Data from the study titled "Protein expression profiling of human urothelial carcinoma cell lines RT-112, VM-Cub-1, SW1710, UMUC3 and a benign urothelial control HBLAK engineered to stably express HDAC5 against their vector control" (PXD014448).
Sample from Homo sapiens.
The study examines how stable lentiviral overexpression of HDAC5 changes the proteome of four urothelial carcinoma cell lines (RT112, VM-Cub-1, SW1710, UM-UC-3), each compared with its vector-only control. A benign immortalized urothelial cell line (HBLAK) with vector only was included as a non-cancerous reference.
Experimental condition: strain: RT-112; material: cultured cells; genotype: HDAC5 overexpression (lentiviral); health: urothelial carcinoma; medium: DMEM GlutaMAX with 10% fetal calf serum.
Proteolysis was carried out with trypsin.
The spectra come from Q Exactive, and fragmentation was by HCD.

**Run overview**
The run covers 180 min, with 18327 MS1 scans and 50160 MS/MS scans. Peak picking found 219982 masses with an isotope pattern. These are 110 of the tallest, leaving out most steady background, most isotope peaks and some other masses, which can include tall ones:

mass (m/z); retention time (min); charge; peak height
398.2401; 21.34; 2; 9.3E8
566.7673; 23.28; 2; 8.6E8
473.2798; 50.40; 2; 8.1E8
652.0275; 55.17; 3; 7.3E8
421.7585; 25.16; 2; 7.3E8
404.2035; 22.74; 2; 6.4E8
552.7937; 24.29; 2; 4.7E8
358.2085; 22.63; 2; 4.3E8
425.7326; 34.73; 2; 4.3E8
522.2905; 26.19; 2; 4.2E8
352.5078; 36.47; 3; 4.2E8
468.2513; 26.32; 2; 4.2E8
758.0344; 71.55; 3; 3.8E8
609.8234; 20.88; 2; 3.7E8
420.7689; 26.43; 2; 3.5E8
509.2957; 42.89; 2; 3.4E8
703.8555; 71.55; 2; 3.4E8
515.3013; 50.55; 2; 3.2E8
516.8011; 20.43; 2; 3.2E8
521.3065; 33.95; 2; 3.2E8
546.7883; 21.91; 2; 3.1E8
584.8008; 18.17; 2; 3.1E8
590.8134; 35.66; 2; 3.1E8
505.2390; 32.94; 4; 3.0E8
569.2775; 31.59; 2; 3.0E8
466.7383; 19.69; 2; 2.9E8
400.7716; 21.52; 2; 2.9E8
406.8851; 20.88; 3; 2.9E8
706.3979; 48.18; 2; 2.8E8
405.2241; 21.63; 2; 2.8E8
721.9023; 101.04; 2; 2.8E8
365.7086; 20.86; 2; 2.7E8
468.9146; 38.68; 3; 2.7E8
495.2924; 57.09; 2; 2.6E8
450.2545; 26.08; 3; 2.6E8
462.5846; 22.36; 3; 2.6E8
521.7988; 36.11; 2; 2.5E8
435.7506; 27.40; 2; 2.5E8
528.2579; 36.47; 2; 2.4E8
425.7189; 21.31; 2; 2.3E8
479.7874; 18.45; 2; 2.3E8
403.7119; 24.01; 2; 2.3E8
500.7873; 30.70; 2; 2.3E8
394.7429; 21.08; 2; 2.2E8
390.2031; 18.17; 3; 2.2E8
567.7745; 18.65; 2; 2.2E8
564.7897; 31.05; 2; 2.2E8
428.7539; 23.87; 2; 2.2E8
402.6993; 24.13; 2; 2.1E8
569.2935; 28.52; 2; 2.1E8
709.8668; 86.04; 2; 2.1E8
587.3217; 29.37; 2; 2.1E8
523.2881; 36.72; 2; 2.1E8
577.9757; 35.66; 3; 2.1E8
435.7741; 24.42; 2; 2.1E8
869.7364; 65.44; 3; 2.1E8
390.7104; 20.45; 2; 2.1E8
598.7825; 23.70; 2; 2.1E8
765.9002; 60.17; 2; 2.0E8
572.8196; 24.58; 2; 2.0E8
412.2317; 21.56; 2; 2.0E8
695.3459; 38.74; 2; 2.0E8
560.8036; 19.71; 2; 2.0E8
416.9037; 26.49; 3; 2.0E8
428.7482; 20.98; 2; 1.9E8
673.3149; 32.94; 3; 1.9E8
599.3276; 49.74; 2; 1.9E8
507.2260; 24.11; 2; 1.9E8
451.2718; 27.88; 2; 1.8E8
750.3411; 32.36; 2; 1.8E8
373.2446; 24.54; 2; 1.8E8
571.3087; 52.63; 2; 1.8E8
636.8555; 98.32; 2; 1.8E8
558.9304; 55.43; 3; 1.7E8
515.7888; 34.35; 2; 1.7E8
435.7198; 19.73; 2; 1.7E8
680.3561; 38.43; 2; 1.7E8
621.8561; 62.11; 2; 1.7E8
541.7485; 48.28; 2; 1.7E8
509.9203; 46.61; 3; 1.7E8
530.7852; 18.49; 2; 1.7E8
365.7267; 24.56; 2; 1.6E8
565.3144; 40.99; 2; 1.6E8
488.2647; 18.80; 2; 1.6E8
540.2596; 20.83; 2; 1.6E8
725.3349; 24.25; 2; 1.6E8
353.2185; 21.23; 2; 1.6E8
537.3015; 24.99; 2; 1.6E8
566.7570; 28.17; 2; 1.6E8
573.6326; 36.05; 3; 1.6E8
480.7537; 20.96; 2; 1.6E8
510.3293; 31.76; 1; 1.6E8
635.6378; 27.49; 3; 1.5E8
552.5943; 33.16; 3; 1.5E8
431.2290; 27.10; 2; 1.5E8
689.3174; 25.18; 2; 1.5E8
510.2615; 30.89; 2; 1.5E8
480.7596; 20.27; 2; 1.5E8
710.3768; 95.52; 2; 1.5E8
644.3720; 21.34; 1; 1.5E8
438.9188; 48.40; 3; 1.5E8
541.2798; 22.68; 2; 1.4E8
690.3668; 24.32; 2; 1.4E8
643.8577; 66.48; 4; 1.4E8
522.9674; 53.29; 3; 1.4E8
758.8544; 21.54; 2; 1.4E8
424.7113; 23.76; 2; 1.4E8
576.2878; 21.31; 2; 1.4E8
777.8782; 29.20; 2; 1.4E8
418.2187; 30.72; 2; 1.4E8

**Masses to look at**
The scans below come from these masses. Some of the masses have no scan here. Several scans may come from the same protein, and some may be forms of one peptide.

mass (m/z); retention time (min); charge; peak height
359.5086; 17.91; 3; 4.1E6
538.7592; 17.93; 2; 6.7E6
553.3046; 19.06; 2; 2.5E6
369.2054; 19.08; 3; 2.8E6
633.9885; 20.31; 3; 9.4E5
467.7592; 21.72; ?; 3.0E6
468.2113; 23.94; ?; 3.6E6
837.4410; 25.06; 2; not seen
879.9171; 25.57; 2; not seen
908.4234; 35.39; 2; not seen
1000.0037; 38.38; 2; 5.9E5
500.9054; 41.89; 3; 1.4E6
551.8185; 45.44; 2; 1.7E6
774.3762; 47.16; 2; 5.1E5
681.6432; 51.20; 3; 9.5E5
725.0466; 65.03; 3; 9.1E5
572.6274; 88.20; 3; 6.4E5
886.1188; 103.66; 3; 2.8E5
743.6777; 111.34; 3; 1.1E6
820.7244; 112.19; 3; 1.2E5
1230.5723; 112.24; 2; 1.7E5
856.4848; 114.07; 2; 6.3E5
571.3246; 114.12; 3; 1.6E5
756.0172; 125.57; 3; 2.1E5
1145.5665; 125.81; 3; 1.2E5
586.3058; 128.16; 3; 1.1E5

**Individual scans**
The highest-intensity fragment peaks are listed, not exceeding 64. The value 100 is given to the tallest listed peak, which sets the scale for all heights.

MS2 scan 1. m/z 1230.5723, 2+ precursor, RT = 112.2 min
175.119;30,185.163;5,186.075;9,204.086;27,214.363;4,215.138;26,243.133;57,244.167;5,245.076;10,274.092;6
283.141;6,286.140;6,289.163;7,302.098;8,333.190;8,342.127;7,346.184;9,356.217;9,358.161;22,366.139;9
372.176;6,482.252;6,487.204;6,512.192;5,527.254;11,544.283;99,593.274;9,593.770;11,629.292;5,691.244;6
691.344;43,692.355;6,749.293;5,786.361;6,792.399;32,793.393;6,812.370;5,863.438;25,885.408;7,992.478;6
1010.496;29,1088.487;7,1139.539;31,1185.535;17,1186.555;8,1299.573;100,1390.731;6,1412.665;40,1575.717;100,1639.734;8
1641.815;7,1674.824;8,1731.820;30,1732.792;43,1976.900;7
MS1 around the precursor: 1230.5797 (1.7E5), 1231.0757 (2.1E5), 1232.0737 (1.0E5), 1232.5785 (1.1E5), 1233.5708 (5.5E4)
Peak identities:
175.119  y1
289.163  y2
346.184  y3
544.283  y5
691.344  y6
792.399  y7
863.438  y8
1010.496  y9
1139.539  y10
1299.573  y11
1412.665  y12
1575.717  y13
1674.824  y14
1731.820  y15
243.133  b2
356.217  b3
786.361  b7
885.408  b8
527.254  y5-NH3
992.478  y9-H2O
215.138  a2
245.076  internal-ED
286.140  internal-EGV
302.098  internal-DEG
358.161  internal-LED
372.176  internal-ELE
487.204  internal-ELED
First choice: LELEDEGVYIC[Carbamidomethyl]EFATFPTGNR
How sure: firm

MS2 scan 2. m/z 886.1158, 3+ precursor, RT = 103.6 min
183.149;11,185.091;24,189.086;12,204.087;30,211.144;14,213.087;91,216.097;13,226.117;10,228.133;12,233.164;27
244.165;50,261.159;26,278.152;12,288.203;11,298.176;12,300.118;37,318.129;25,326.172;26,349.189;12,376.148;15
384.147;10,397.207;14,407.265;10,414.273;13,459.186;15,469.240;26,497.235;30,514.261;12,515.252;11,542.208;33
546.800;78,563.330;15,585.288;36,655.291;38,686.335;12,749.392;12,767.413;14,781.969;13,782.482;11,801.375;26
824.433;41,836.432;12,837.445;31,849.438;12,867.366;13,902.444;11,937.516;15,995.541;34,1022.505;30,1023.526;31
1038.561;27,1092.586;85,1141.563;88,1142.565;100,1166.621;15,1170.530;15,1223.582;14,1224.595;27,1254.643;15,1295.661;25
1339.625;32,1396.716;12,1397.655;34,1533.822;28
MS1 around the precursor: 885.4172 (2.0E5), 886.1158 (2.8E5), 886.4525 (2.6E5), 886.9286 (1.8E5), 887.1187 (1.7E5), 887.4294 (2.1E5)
Peak identities:
244.165  y2
585.288  y5
686.335  y6
995.541  y9
1092.586  y10
546.800  y10++
1023.526  y19++
216.097  b2
514.261  b5
497.235  b5-NH3
298.176  internal-VTP
326.172  internal-LPD
397.207  internal-PDIA
407.265  internal-PPLV
542.208  internal-PGEEE
655.291  internal-PGEEEL
First choice: [Carbamidomethyl]-GTGLQPGEEELPDIAPPLVTPDEPK
How sure: speculative

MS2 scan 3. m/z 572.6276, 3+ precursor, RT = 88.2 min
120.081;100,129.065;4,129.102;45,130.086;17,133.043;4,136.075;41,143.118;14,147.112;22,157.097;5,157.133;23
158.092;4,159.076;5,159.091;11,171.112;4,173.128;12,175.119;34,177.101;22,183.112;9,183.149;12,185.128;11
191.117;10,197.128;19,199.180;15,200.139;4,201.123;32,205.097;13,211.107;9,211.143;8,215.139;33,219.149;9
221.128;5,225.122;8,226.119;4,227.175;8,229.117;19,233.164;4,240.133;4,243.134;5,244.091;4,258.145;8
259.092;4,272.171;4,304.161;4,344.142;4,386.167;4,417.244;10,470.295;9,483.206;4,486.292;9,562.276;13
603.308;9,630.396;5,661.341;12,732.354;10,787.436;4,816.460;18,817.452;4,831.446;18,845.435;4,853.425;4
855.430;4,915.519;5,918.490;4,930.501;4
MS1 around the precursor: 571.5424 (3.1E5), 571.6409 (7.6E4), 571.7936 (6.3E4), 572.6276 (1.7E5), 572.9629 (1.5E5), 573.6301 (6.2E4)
Peak identities:
175.119  y1
304.161  y2
417.244  y3
603.308  y5
732.354  y6
845.435  y7
243.134  b2
158.092  y1-NH3
225.122  b2-H2O
483.206  b4-H2O
853.425  b7-H2O
215.139  a2
First choice: ELEELKEIEADLER
How sure: firm

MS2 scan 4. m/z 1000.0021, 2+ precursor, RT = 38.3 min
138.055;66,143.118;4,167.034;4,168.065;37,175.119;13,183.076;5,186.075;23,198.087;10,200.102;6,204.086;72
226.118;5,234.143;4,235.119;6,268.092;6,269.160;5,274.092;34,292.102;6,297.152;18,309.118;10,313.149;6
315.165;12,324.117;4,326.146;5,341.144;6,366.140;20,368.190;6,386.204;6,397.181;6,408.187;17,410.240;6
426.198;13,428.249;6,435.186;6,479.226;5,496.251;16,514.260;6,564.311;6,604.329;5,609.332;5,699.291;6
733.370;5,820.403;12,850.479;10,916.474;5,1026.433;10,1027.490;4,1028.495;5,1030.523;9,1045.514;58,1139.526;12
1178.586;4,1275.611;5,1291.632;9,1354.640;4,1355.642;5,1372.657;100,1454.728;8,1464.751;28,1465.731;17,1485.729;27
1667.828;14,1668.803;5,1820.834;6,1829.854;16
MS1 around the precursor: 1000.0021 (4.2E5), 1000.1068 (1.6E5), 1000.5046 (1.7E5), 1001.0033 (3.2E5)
Peak identities:
234.143  y2
604.329  y5
733.370  y6
820.403  y7
1045.514  y9
1275.611  y11
1372.657  y12
1485.729  y13
200.102  b2
514.260  b6
1028.495  y9-NH3
1354.640  y12-H2O
1667.828  y15-H2O
183.076  b2-NH3
397.181  b5-H2O
496.251  b6-H2O
609.332  b7-H2O
313.149  internal-PQS
315.165  internal-GGTV
699.291  internal-PQSEEQ
1355.642  y12-H2O isotope
First choice: AQGGTVLPTEPQSEEQLSK
How sure: firm

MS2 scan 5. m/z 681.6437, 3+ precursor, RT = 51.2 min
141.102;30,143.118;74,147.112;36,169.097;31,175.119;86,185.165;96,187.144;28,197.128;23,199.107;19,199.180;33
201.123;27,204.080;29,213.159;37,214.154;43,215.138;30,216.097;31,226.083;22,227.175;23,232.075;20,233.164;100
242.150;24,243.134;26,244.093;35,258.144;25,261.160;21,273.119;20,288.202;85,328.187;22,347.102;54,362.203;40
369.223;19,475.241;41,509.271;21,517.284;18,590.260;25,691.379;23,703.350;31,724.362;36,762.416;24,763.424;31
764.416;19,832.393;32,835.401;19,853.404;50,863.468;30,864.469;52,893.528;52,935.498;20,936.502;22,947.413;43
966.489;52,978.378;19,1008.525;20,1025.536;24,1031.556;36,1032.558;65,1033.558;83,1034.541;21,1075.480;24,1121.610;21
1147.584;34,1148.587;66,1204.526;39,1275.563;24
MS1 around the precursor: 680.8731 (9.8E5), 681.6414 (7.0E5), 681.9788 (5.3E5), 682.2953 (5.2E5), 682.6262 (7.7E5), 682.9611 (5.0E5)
Peak identities:
147.112  y1
362.203  y3
509.271  y4
724.362  y6
853.404  y7
966.489  y8
258.144  y2-NH3
835.401  y7-H2O
244.093  b3-H2O
First choice: SSSAEESGQDVLENTFSQK
How sure: good

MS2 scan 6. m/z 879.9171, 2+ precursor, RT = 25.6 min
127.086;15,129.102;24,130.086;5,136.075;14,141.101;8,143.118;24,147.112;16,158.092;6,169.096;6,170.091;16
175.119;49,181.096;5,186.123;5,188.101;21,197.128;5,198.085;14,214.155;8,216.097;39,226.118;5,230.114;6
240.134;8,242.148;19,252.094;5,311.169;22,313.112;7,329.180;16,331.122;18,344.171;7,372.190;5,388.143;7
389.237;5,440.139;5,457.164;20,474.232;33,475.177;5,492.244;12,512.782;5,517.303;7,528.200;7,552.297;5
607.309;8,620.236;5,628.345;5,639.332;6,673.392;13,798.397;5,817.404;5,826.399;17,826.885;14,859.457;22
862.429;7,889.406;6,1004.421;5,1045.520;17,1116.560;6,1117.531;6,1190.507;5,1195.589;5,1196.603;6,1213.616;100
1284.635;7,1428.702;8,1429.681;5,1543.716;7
Peak identities:
175.119  y1
517.303  y4
673.392  y6
859.457  y8
1045.520  y10
1116.560  y11
1213.616  y12
607.309  y12++
1284.635  y13
1428.702  y15
1543.716  y16
216.097  b2
331.122  b3
388.143  b4
475.177  b5
158.092  y1-NH3
1195.589  y12-H2O
1196.603  y12-NH3
198.085  b2-H2O
313.112  b3-H2O
457.164  b5-H2O
528.200  b6-H2O
188.101  a2
141.101  internal-AP-CO
169.096  internal-AP
214.155  internal-LQ-CO
226.118  internal-PAG
240.134  internal-APA
242.148  internal-LQ
First choice: [Carbamidomethyl]-SADGSAPAGEGEGVTLQR
How sure: fair

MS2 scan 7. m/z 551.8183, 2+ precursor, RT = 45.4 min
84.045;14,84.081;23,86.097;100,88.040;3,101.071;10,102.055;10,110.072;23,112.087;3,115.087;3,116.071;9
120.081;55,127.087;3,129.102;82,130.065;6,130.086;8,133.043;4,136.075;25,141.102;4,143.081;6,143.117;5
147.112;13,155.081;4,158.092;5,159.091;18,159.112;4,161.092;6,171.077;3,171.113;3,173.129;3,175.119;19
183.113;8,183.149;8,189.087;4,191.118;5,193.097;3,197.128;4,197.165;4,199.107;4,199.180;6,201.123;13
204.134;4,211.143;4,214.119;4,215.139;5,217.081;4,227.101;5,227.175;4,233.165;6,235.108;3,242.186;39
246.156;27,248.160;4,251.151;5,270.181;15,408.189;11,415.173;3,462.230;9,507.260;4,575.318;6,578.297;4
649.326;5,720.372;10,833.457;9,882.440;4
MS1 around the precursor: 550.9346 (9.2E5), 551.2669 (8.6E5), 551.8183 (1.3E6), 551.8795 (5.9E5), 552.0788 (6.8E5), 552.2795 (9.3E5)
Peak identities:
147.112  y1
248.160  y2
408.189  y3
507.260  y4
578.297  y5
649.326  y6
720.372  y7
833.457  y8
270.181  b2
130.086  y1-NH3
129.102  a1
242.186  a2
115.087  internal-AA-CO
143.081  internal-AA
143.117  internal-AV-CO
171.113  internal-AV
199.180  internal-LL-CO
214.119  internal-AAA
227.175  internal-LL
84.081  imm. K-NH3
86.097  imm. L/I
133.043  imm. C(cam)
First choice: [Carbamidomethyl]-VLLAAAVC[Carbamidomethyl]TK
How sure: fair

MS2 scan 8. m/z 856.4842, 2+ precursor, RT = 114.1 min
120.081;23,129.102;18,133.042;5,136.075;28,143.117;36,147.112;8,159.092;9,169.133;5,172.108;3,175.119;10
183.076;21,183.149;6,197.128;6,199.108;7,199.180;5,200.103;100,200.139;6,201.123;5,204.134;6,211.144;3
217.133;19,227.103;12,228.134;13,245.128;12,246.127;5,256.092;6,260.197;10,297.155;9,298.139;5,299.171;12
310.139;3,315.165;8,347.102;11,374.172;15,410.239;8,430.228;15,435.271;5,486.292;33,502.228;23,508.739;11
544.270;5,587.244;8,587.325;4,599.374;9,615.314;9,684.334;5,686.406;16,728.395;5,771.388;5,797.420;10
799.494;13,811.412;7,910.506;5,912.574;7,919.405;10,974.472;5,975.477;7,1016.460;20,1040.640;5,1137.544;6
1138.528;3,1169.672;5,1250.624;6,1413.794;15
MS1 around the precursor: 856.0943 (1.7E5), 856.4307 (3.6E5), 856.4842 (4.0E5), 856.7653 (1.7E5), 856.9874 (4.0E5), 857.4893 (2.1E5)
Peak identities:
147.112  y1
260.197  y2
486.292  y4
599.374  y5
686.406  y6
799.494  y7
912.574  y8
1040.640  y9
1169.672  y10
1413.794  y12
200.103  b2
299.171  b3
129.102  y1-H2O
183.076  b2-NH3
172.108  a2
374.172  internal-PFE
502.228  internal-PFEQ
615.314  internal-PFEQI
728.395  internal-PFEQIL
120.081  imm. F
First choice: AQVPFEQILSLPELK
How sure: firm

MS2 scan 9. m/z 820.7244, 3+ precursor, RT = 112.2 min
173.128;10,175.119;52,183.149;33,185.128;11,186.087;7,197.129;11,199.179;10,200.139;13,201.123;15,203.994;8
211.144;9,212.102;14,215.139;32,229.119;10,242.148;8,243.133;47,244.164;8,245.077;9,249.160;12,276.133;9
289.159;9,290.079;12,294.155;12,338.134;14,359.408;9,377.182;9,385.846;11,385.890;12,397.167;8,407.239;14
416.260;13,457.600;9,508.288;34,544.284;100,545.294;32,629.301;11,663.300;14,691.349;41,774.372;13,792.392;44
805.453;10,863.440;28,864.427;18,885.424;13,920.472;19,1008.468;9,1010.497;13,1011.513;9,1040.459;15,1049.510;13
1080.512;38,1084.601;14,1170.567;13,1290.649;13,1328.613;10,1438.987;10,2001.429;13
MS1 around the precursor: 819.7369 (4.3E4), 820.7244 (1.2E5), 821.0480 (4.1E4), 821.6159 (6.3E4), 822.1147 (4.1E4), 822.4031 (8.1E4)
Same neutral mass as scan 1, in a different charge state and at about the same time. Recurring here: that scan's b8, y1, y2, y5, y6, y7, y8 and y9.
Peak identities:
175.119  y1
289.159  y2
544.284  y5
691.349  y6
792.392  y7
863.440  y8
1010.497  y9
243.133  b2
885.424  b8
215.139  a2
First choice: LELEDEGVYIC[Carbamidomethyl]EFATFPTGNR
How sure: good

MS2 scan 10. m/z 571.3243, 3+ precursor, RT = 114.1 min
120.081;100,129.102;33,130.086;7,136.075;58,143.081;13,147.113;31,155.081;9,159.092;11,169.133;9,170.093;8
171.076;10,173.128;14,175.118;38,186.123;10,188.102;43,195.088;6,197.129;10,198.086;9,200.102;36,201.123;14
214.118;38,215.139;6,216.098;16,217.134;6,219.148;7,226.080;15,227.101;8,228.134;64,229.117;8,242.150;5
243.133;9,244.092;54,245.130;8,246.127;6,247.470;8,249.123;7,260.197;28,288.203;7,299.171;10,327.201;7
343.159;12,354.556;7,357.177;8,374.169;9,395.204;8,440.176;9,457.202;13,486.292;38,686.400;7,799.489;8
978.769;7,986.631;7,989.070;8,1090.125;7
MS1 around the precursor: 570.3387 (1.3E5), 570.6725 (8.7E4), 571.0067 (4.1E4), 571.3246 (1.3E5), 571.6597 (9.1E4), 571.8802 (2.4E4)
Same neutral mass as scan 8, at another charge and at about the same time. Shared peaks include that scan's b2, b3, y1, y2, y4 and y7.
Peak identities:
147.113  y1
260.197  y2
486.292  y4
799.489  y7
200.102  b2
299.171  b3
129.102  y1-H2O
130.086  y1-NH3
374.169  internal-PFE
120.081  imm. F
First choice: AQVPFEQILSLPELK
How sure: firm

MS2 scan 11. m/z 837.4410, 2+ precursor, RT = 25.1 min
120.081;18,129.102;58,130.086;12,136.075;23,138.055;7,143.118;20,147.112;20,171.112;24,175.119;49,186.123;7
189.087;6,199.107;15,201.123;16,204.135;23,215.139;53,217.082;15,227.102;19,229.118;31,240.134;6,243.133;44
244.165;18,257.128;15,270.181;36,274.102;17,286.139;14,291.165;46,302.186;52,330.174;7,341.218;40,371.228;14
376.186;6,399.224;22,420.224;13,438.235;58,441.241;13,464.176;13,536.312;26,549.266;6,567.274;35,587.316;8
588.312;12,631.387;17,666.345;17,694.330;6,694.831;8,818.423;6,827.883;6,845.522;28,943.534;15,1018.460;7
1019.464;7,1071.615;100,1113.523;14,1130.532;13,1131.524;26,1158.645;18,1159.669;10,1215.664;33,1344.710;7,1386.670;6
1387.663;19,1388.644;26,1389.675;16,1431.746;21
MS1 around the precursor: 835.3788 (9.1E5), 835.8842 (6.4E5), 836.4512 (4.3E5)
Peak identities:
147.112  y1
631.387  y5
845.522  y7
1071.615  y9
536.312  y9++
1158.645  y10
1215.664  y11
1344.710  y12
1431.746  y13
243.133  b2
129.102  y1-H2O
130.086  y1-NH3
215.139  a2
274.102  internal-SEG
First choice: LESEGSPETLTNLRK
How sure: firm

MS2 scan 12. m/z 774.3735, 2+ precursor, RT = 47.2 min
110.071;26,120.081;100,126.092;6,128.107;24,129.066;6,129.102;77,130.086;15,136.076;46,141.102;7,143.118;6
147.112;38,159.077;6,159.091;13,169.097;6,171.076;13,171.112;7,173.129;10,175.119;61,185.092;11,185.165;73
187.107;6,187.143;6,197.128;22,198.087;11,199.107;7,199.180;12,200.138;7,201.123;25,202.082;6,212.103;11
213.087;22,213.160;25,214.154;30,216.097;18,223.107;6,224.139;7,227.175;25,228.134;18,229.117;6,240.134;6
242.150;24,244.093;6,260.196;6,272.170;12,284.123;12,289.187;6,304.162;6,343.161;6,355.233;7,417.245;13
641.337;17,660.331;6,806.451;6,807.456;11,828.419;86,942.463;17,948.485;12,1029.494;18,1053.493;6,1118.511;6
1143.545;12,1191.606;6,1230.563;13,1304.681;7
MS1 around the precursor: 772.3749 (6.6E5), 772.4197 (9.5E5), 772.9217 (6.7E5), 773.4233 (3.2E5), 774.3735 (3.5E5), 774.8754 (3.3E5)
Peak identities:
175.119  y1
304.162  y2
417.245  y3
660.331  y5
828.419  y7
942.463  y8
1029.494  y9
1143.545  y10
1230.563  y11
171.112  b2
143.118  a2
120.081  imm. F
First choice: LGFSNSNPAQDLER
How sure: firm

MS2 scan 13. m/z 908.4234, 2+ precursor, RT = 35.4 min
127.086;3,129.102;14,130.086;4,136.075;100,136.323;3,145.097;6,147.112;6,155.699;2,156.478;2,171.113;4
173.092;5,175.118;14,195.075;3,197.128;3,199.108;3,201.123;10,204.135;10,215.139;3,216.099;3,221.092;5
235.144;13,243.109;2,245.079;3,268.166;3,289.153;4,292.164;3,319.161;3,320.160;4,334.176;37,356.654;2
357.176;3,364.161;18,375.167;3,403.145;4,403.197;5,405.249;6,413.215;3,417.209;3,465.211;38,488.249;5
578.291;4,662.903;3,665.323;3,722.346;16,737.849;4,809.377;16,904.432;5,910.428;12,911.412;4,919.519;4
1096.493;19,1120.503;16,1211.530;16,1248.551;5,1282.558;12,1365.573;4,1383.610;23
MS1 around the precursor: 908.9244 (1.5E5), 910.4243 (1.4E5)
Peak identities:
147.112  y1
204.135  y2
364.161  y3
465.211  y4
578.291  y5
665.323  y6
722.346  y7
809.377  y8
910.428  y9
1096.493  y11
1211.530  y12
1282.558  y13
1383.610  y14
171.113  b2
334.176  b3
129.102  y1-H2O
130.086  y1-NH3
1365.573  y14-H2O
145.097  internal-TA-CO
173.092  internal-TA
197.128  internal-IT-H2O
201.123  internal-VT
215.139  internal-IT
221.092  internal-GY
320.160  internal-GYV
375.167  internal-ITC[Carbamidomethyl]
403.145  internal-DGET
136.075  imm. Y
First choice: LGYVTADGETSGSITC[Carbamidomethyl]GK
How sure: firm

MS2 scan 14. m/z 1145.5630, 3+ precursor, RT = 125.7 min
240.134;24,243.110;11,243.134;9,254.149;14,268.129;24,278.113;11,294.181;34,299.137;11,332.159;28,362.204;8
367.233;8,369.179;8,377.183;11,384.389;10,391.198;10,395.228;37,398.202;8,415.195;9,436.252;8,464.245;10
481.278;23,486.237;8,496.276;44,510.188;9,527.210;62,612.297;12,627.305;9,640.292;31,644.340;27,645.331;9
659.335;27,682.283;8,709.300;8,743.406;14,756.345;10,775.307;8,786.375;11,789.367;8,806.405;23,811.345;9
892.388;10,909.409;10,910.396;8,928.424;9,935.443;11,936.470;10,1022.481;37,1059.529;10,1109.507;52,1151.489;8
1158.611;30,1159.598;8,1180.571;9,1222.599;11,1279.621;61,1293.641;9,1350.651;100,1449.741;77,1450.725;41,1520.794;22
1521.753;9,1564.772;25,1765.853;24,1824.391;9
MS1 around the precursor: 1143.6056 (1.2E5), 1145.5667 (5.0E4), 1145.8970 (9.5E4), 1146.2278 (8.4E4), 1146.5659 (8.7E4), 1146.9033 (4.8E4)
Peak identities:
294.181  y2
395.228  y3
496.276  y4
659.335  y5
806.405  y6
935.443  y7
1022.481  y8
1109.507  y9
1222.599  y10
1279.621  y11
1350.651  y12
1449.741  y13
1765.853  y16
1180.571  b11
1293.641  b12
789.367  y6-NH3
332.159  b3-H2O
909.409  b8-H2O
910.396  b8-NH3
243.110  internal-NQ
254.149  internal-PGV
278.113  internal-YN
367.233  internal-PGVL
377.183  internal-NYV
391.198  internal-LNY
398.202  internal-QATP
415.195  internal-NQAT
481.278  internal-PGVLN
527.210  internal-SEFY
644.340  internal-PGVLNY
First choice: VSYYNQATPGVLNYVTTNVAGLSSEFYTTFK
How sure: firm

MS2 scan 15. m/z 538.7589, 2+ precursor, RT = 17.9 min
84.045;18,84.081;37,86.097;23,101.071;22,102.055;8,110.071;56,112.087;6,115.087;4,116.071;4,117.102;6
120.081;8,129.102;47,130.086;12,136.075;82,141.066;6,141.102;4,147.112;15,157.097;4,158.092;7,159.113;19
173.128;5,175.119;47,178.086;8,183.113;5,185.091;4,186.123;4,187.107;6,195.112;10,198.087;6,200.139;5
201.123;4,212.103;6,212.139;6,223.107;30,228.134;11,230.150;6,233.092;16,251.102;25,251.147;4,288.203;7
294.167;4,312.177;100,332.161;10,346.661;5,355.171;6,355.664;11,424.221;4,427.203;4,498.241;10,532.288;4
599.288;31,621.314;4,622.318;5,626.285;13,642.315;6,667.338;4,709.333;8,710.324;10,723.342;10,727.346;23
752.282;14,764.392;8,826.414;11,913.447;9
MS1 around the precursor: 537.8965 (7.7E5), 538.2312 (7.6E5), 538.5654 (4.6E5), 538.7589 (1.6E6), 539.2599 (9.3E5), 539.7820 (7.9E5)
Peak identities:
175.119  y1
312.177  y2
427.203  y3
498.241  y4
599.288  y5
727.346  y6
826.414  y7
913.447  y8
251.102  b2
158.092  y1-NH3
294.167  y2-H2O
709.333  y6-H2O
710.324  y6-NH3
355.171  y6-H2O++
355.664  y6-NH3++
233.092  b2-H2O
332.161  b3-H2O
223.107  a2
159.113  internal-SV-CO
187.107  internal-SV
200.139  internal-VQ-CO
228.134  internal-VQ
84.045  imm. Q-NH3
101.071  imm. Q
110.071  imm. H
112.087  imm. R-NH3
136.075  imm. Y
First choice: YSVQTADHR
How sure: firm

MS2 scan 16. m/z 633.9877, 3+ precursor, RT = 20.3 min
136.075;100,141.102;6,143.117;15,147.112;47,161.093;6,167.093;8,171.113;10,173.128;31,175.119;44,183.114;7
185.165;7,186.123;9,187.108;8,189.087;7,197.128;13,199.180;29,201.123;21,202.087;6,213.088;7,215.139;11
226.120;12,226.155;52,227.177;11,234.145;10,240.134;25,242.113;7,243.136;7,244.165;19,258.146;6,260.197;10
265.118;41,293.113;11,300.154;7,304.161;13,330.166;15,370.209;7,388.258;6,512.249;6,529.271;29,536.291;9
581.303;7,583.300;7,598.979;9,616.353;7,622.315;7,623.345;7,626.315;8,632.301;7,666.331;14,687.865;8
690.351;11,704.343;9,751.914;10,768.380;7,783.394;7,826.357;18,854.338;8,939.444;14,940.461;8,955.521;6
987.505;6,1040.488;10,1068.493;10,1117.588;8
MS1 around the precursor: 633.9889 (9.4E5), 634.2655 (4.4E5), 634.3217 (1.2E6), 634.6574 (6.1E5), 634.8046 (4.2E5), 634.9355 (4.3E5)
Peak identities: none made
First choice: unassigned

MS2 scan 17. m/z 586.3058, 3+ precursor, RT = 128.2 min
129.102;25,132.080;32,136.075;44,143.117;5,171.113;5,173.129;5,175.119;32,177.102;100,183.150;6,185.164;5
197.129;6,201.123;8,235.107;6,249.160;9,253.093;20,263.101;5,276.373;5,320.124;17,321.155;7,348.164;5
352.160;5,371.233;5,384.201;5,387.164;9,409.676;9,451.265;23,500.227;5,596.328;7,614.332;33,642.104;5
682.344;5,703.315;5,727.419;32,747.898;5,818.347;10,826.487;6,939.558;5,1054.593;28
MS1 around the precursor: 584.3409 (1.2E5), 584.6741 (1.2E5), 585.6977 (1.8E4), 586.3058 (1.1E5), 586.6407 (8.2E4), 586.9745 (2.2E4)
Peak identities:
175.119  y1
451.265  y3
614.332  y4
727.419  y5
826.487  y6
939.558  y7
1054.593  y8
596.328  y9++
320.124  b2
703.315  b5
352.160  b5++
818.347  b6
409.676  b6++
321.155  y2-NH3
177.102  a1
235.107  internal-DF-CO
253.093  internal-HD
263.101  internal-DF
384.201  internal-FVH
136.075  imm. Y
First choice: [Carbamidomethyl]-FDFVHDLVLYLYR
How sure: fair

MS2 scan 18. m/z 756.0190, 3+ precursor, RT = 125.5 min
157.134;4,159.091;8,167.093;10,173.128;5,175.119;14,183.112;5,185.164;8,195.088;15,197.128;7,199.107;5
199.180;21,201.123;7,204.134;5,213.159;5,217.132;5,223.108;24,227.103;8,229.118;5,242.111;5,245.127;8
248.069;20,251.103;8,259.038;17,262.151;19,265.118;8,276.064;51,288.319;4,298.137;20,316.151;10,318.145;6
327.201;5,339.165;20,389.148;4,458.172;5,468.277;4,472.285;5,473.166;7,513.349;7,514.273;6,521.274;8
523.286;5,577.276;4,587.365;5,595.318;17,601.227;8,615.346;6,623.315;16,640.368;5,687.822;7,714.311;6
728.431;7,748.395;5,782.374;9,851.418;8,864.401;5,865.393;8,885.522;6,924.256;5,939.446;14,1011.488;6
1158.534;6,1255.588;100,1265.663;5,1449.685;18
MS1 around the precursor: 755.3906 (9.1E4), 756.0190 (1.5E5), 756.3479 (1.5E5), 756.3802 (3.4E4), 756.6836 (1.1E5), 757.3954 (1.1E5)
Peak identities:
175.119  y1
262.151  y2
577.276  y4
864.401  y6
1158.534  y8
1449.685  y11
939.446  y15++
276.064  b2
389.148  b3
1255.588  b11
245.127  y2-NH3
687.822  y10-H2O++
458.172  b4-H2O
248.069  a2
167.093  internal-GH-CO
173.128  internal-LS-CO
183.112  internal-LS-H2O
195.088  internal-GH
201.123  internal-LS
229.118  internal-DL
298.137  internal-LSD-H2O
316.151  internal-LSD
159.091  imm. W
First choice: DC[Carbamidomethyl]LSDLLGHPFFWTWESR
How sure: firm

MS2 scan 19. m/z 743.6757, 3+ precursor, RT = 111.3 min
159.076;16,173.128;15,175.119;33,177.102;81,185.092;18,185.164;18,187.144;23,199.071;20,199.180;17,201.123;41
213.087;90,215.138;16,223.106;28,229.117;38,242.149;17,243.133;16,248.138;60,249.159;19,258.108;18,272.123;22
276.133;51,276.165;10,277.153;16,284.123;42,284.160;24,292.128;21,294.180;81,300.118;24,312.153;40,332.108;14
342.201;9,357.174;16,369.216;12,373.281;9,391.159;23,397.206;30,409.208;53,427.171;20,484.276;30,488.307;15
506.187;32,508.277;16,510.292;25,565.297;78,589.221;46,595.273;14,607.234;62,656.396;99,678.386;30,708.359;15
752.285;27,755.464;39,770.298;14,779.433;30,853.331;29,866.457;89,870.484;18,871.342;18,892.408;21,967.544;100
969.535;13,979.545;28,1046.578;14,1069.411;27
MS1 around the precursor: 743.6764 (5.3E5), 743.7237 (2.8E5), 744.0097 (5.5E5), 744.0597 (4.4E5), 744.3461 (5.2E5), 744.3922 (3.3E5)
Peak identities:
294.180  y2
409.208  y3
508.277  y4
565.297  y5
678.386  y6
779.433  y7
866.457  y8
979.545  y9
276.133  b2
391.159  b3
506.187  b4
607.234  b5
770.298  b6
871.342  b7
277.153  y2-NH3
589.221  b5-H2O
752.285  b6-H2O
853.331  b7-H2O
1069.411  b9-H2O
177.102  a1
248.138  a2
173.128  internal-IS-CO
187.144  internal-TI-CO
201.123  internal-IS
215.138  internal-TI
272.123  internal-GVD
332.108  internal-DDT
First choice: [Carbamidomethyl]-FADDTYTESYISTIGVDFK
How sure: fair

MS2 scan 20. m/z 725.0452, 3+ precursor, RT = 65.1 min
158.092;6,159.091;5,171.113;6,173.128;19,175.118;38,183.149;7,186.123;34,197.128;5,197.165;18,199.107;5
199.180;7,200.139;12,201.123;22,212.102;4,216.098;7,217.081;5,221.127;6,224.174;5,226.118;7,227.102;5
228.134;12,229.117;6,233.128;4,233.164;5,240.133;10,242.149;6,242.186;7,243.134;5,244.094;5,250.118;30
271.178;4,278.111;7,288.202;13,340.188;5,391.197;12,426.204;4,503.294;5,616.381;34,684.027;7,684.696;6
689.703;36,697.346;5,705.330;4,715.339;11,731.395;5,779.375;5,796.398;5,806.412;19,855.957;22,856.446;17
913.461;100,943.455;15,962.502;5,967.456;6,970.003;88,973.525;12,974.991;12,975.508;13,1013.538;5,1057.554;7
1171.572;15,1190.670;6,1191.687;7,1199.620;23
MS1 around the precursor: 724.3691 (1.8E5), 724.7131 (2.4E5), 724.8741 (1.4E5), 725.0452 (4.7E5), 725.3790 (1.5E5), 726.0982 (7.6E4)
Peak identities:
175.118  y1
288.202  y2
503.294  y4
616.381  y5
731.395  y6
973.525  y8
1199.620  y10
171.113  b1
779.375  b13++
943.455  b16++
158.092  y1-NH3
271.178  y2-NH3
First choice: [Acetyl]-KLDVSIEM[Oxidation]PEELDISQLR
How sure: speculative

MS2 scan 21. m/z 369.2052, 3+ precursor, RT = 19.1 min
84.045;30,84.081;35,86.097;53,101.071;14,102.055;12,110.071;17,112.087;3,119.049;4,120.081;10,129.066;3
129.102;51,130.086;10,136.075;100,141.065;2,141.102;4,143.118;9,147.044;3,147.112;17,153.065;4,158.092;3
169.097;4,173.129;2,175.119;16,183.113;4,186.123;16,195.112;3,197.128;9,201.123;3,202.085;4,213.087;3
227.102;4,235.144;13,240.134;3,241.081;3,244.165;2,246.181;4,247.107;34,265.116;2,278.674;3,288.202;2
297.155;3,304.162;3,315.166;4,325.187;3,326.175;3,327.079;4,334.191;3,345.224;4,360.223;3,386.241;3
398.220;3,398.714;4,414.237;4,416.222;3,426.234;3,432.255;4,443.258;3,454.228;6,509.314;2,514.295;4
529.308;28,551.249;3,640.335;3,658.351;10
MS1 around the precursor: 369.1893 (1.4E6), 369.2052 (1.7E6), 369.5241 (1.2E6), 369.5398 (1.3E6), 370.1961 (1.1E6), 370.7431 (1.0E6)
Peak identities:
175.119  y1
288.202  y2
345.224  y3
432.255  y4
529.308  y5
658.351  y6
158.092  y1-NH3
640.335  y6-H2O
235.144  a2
297.155  internal-GKE-H2O
315.166  internal-GKE
414.237  internal-VGKE
84.045  imm. E-H2O
84.081  imm. K-NH3
86.097  imm. L/I
102.055  imm. E
112.087  imm. R-NH3
136.075  imm. Y
First choice: YVGKEPSGLR
How sure: firm

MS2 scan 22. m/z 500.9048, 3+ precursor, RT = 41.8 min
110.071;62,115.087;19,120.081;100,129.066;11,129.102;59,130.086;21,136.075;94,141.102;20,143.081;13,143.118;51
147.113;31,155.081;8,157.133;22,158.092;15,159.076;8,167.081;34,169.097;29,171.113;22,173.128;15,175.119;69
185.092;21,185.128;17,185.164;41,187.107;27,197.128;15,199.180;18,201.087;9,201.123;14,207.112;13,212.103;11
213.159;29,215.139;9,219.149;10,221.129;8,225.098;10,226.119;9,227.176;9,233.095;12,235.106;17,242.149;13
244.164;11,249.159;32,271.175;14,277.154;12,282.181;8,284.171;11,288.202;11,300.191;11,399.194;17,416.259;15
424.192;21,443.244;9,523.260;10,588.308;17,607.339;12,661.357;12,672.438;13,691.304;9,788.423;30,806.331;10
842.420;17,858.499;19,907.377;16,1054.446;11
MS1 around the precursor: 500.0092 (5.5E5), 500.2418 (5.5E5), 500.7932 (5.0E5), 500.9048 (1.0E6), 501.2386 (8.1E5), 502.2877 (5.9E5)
Peak identities:
147.113  y1
399.194  y3
691.304  y5
806.331  y6
907.377  y7
1054.446  y8
277.154  b2
129.102  y1-H2O
130.086  y1-NH3
249.159  a2
110.071  imm. H
120.081  imm. F
136.075  imm. Y
First choice: LYAVFTDYEHDK
How sure: firm

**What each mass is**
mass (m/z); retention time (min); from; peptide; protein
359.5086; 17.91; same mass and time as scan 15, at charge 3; YSVQTADHR; FSCN1
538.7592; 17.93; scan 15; YSVQTADHR; FSCN1
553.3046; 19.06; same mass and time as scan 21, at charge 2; YVGKEPSGLR; GLS
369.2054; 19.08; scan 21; YVGKEPSGLR; GLS
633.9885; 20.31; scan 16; not assigned; -
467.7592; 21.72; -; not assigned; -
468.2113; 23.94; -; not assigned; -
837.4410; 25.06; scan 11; LESEGSPETLTNLRK; HACD3
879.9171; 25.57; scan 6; [Carbamidomethyl]-SADGSAPAGEGEGVTLQR (uncertain); SLC7A5, if the peptide is right
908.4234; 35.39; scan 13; LGYVTADGETSGSITC[Carbamidomethyl]GK; CFH
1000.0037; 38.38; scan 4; AQGGTVLPTEPQSEEQLSK; GOLGB1
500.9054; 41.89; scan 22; LYAVFTDYEHDK; PNPT1
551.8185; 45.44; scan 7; [Carbamidomethyl]-VLLAAAVC[Carbamidomethyl]TK (uncertain); ARCN1, if the peptide is right
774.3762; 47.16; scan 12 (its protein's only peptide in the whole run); LGFSNSNPAQDLER; ELMO3 (rests on one peptide)
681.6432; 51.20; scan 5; SSSAEESGQDVLENTFSQK; GOLGB1
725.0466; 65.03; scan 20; [Acetyl]-KLDVSIEM[Oxidation]PEELDISQLR (only a guess); USP5, if the peptide is right
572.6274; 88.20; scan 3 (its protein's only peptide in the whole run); ELEELKEIEADLER; SPC24 (rests on one peptide)
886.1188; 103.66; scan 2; [Carbamidomethyl]-GTGLQPGEEELPDIAPPLVTPDEPK (only a guess); USP5, if the peptide is right
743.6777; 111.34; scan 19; [Carbamidomethyl]-FADDTYTESYISTIGVDFK (uncertain); RAB1A (or a close relative), if the peptide is right
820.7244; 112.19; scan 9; LELEDEGVYIC[Carbamidomethyl]EFATFPTGNR; NECTIN1
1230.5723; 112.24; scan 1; LELEDEGVYIC[Carbamidomethyl]EFATFPTGNR; NECTIN1
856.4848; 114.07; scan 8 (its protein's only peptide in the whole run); AQVPFEQILSLPELK; CIB1 (rests on one peptide)
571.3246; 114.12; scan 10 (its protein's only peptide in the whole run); AQVPFEQILSLPELK; CIB1 (rests on one peptide)
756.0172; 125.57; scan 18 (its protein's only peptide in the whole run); DC[Carbamidomethyl]LSDLLGHPFFWTWESR; RNASEL (rests on one peptide)
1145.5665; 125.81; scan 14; VSYYNQATPGVLNYVTTNVAGLSSEFYTTFK; ACOT11
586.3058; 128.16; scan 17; [Carbamidomethyl]-FDFVHDLVLYLYR (uncertain); CLTC, if the peptide is right

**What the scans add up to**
- Scans 4 and 5: 2 peptides of Golgin subfamily B member 1 (GOLGB1, Q14789). These scans cover residues 116-134 and 537-555 of its 3259 residues.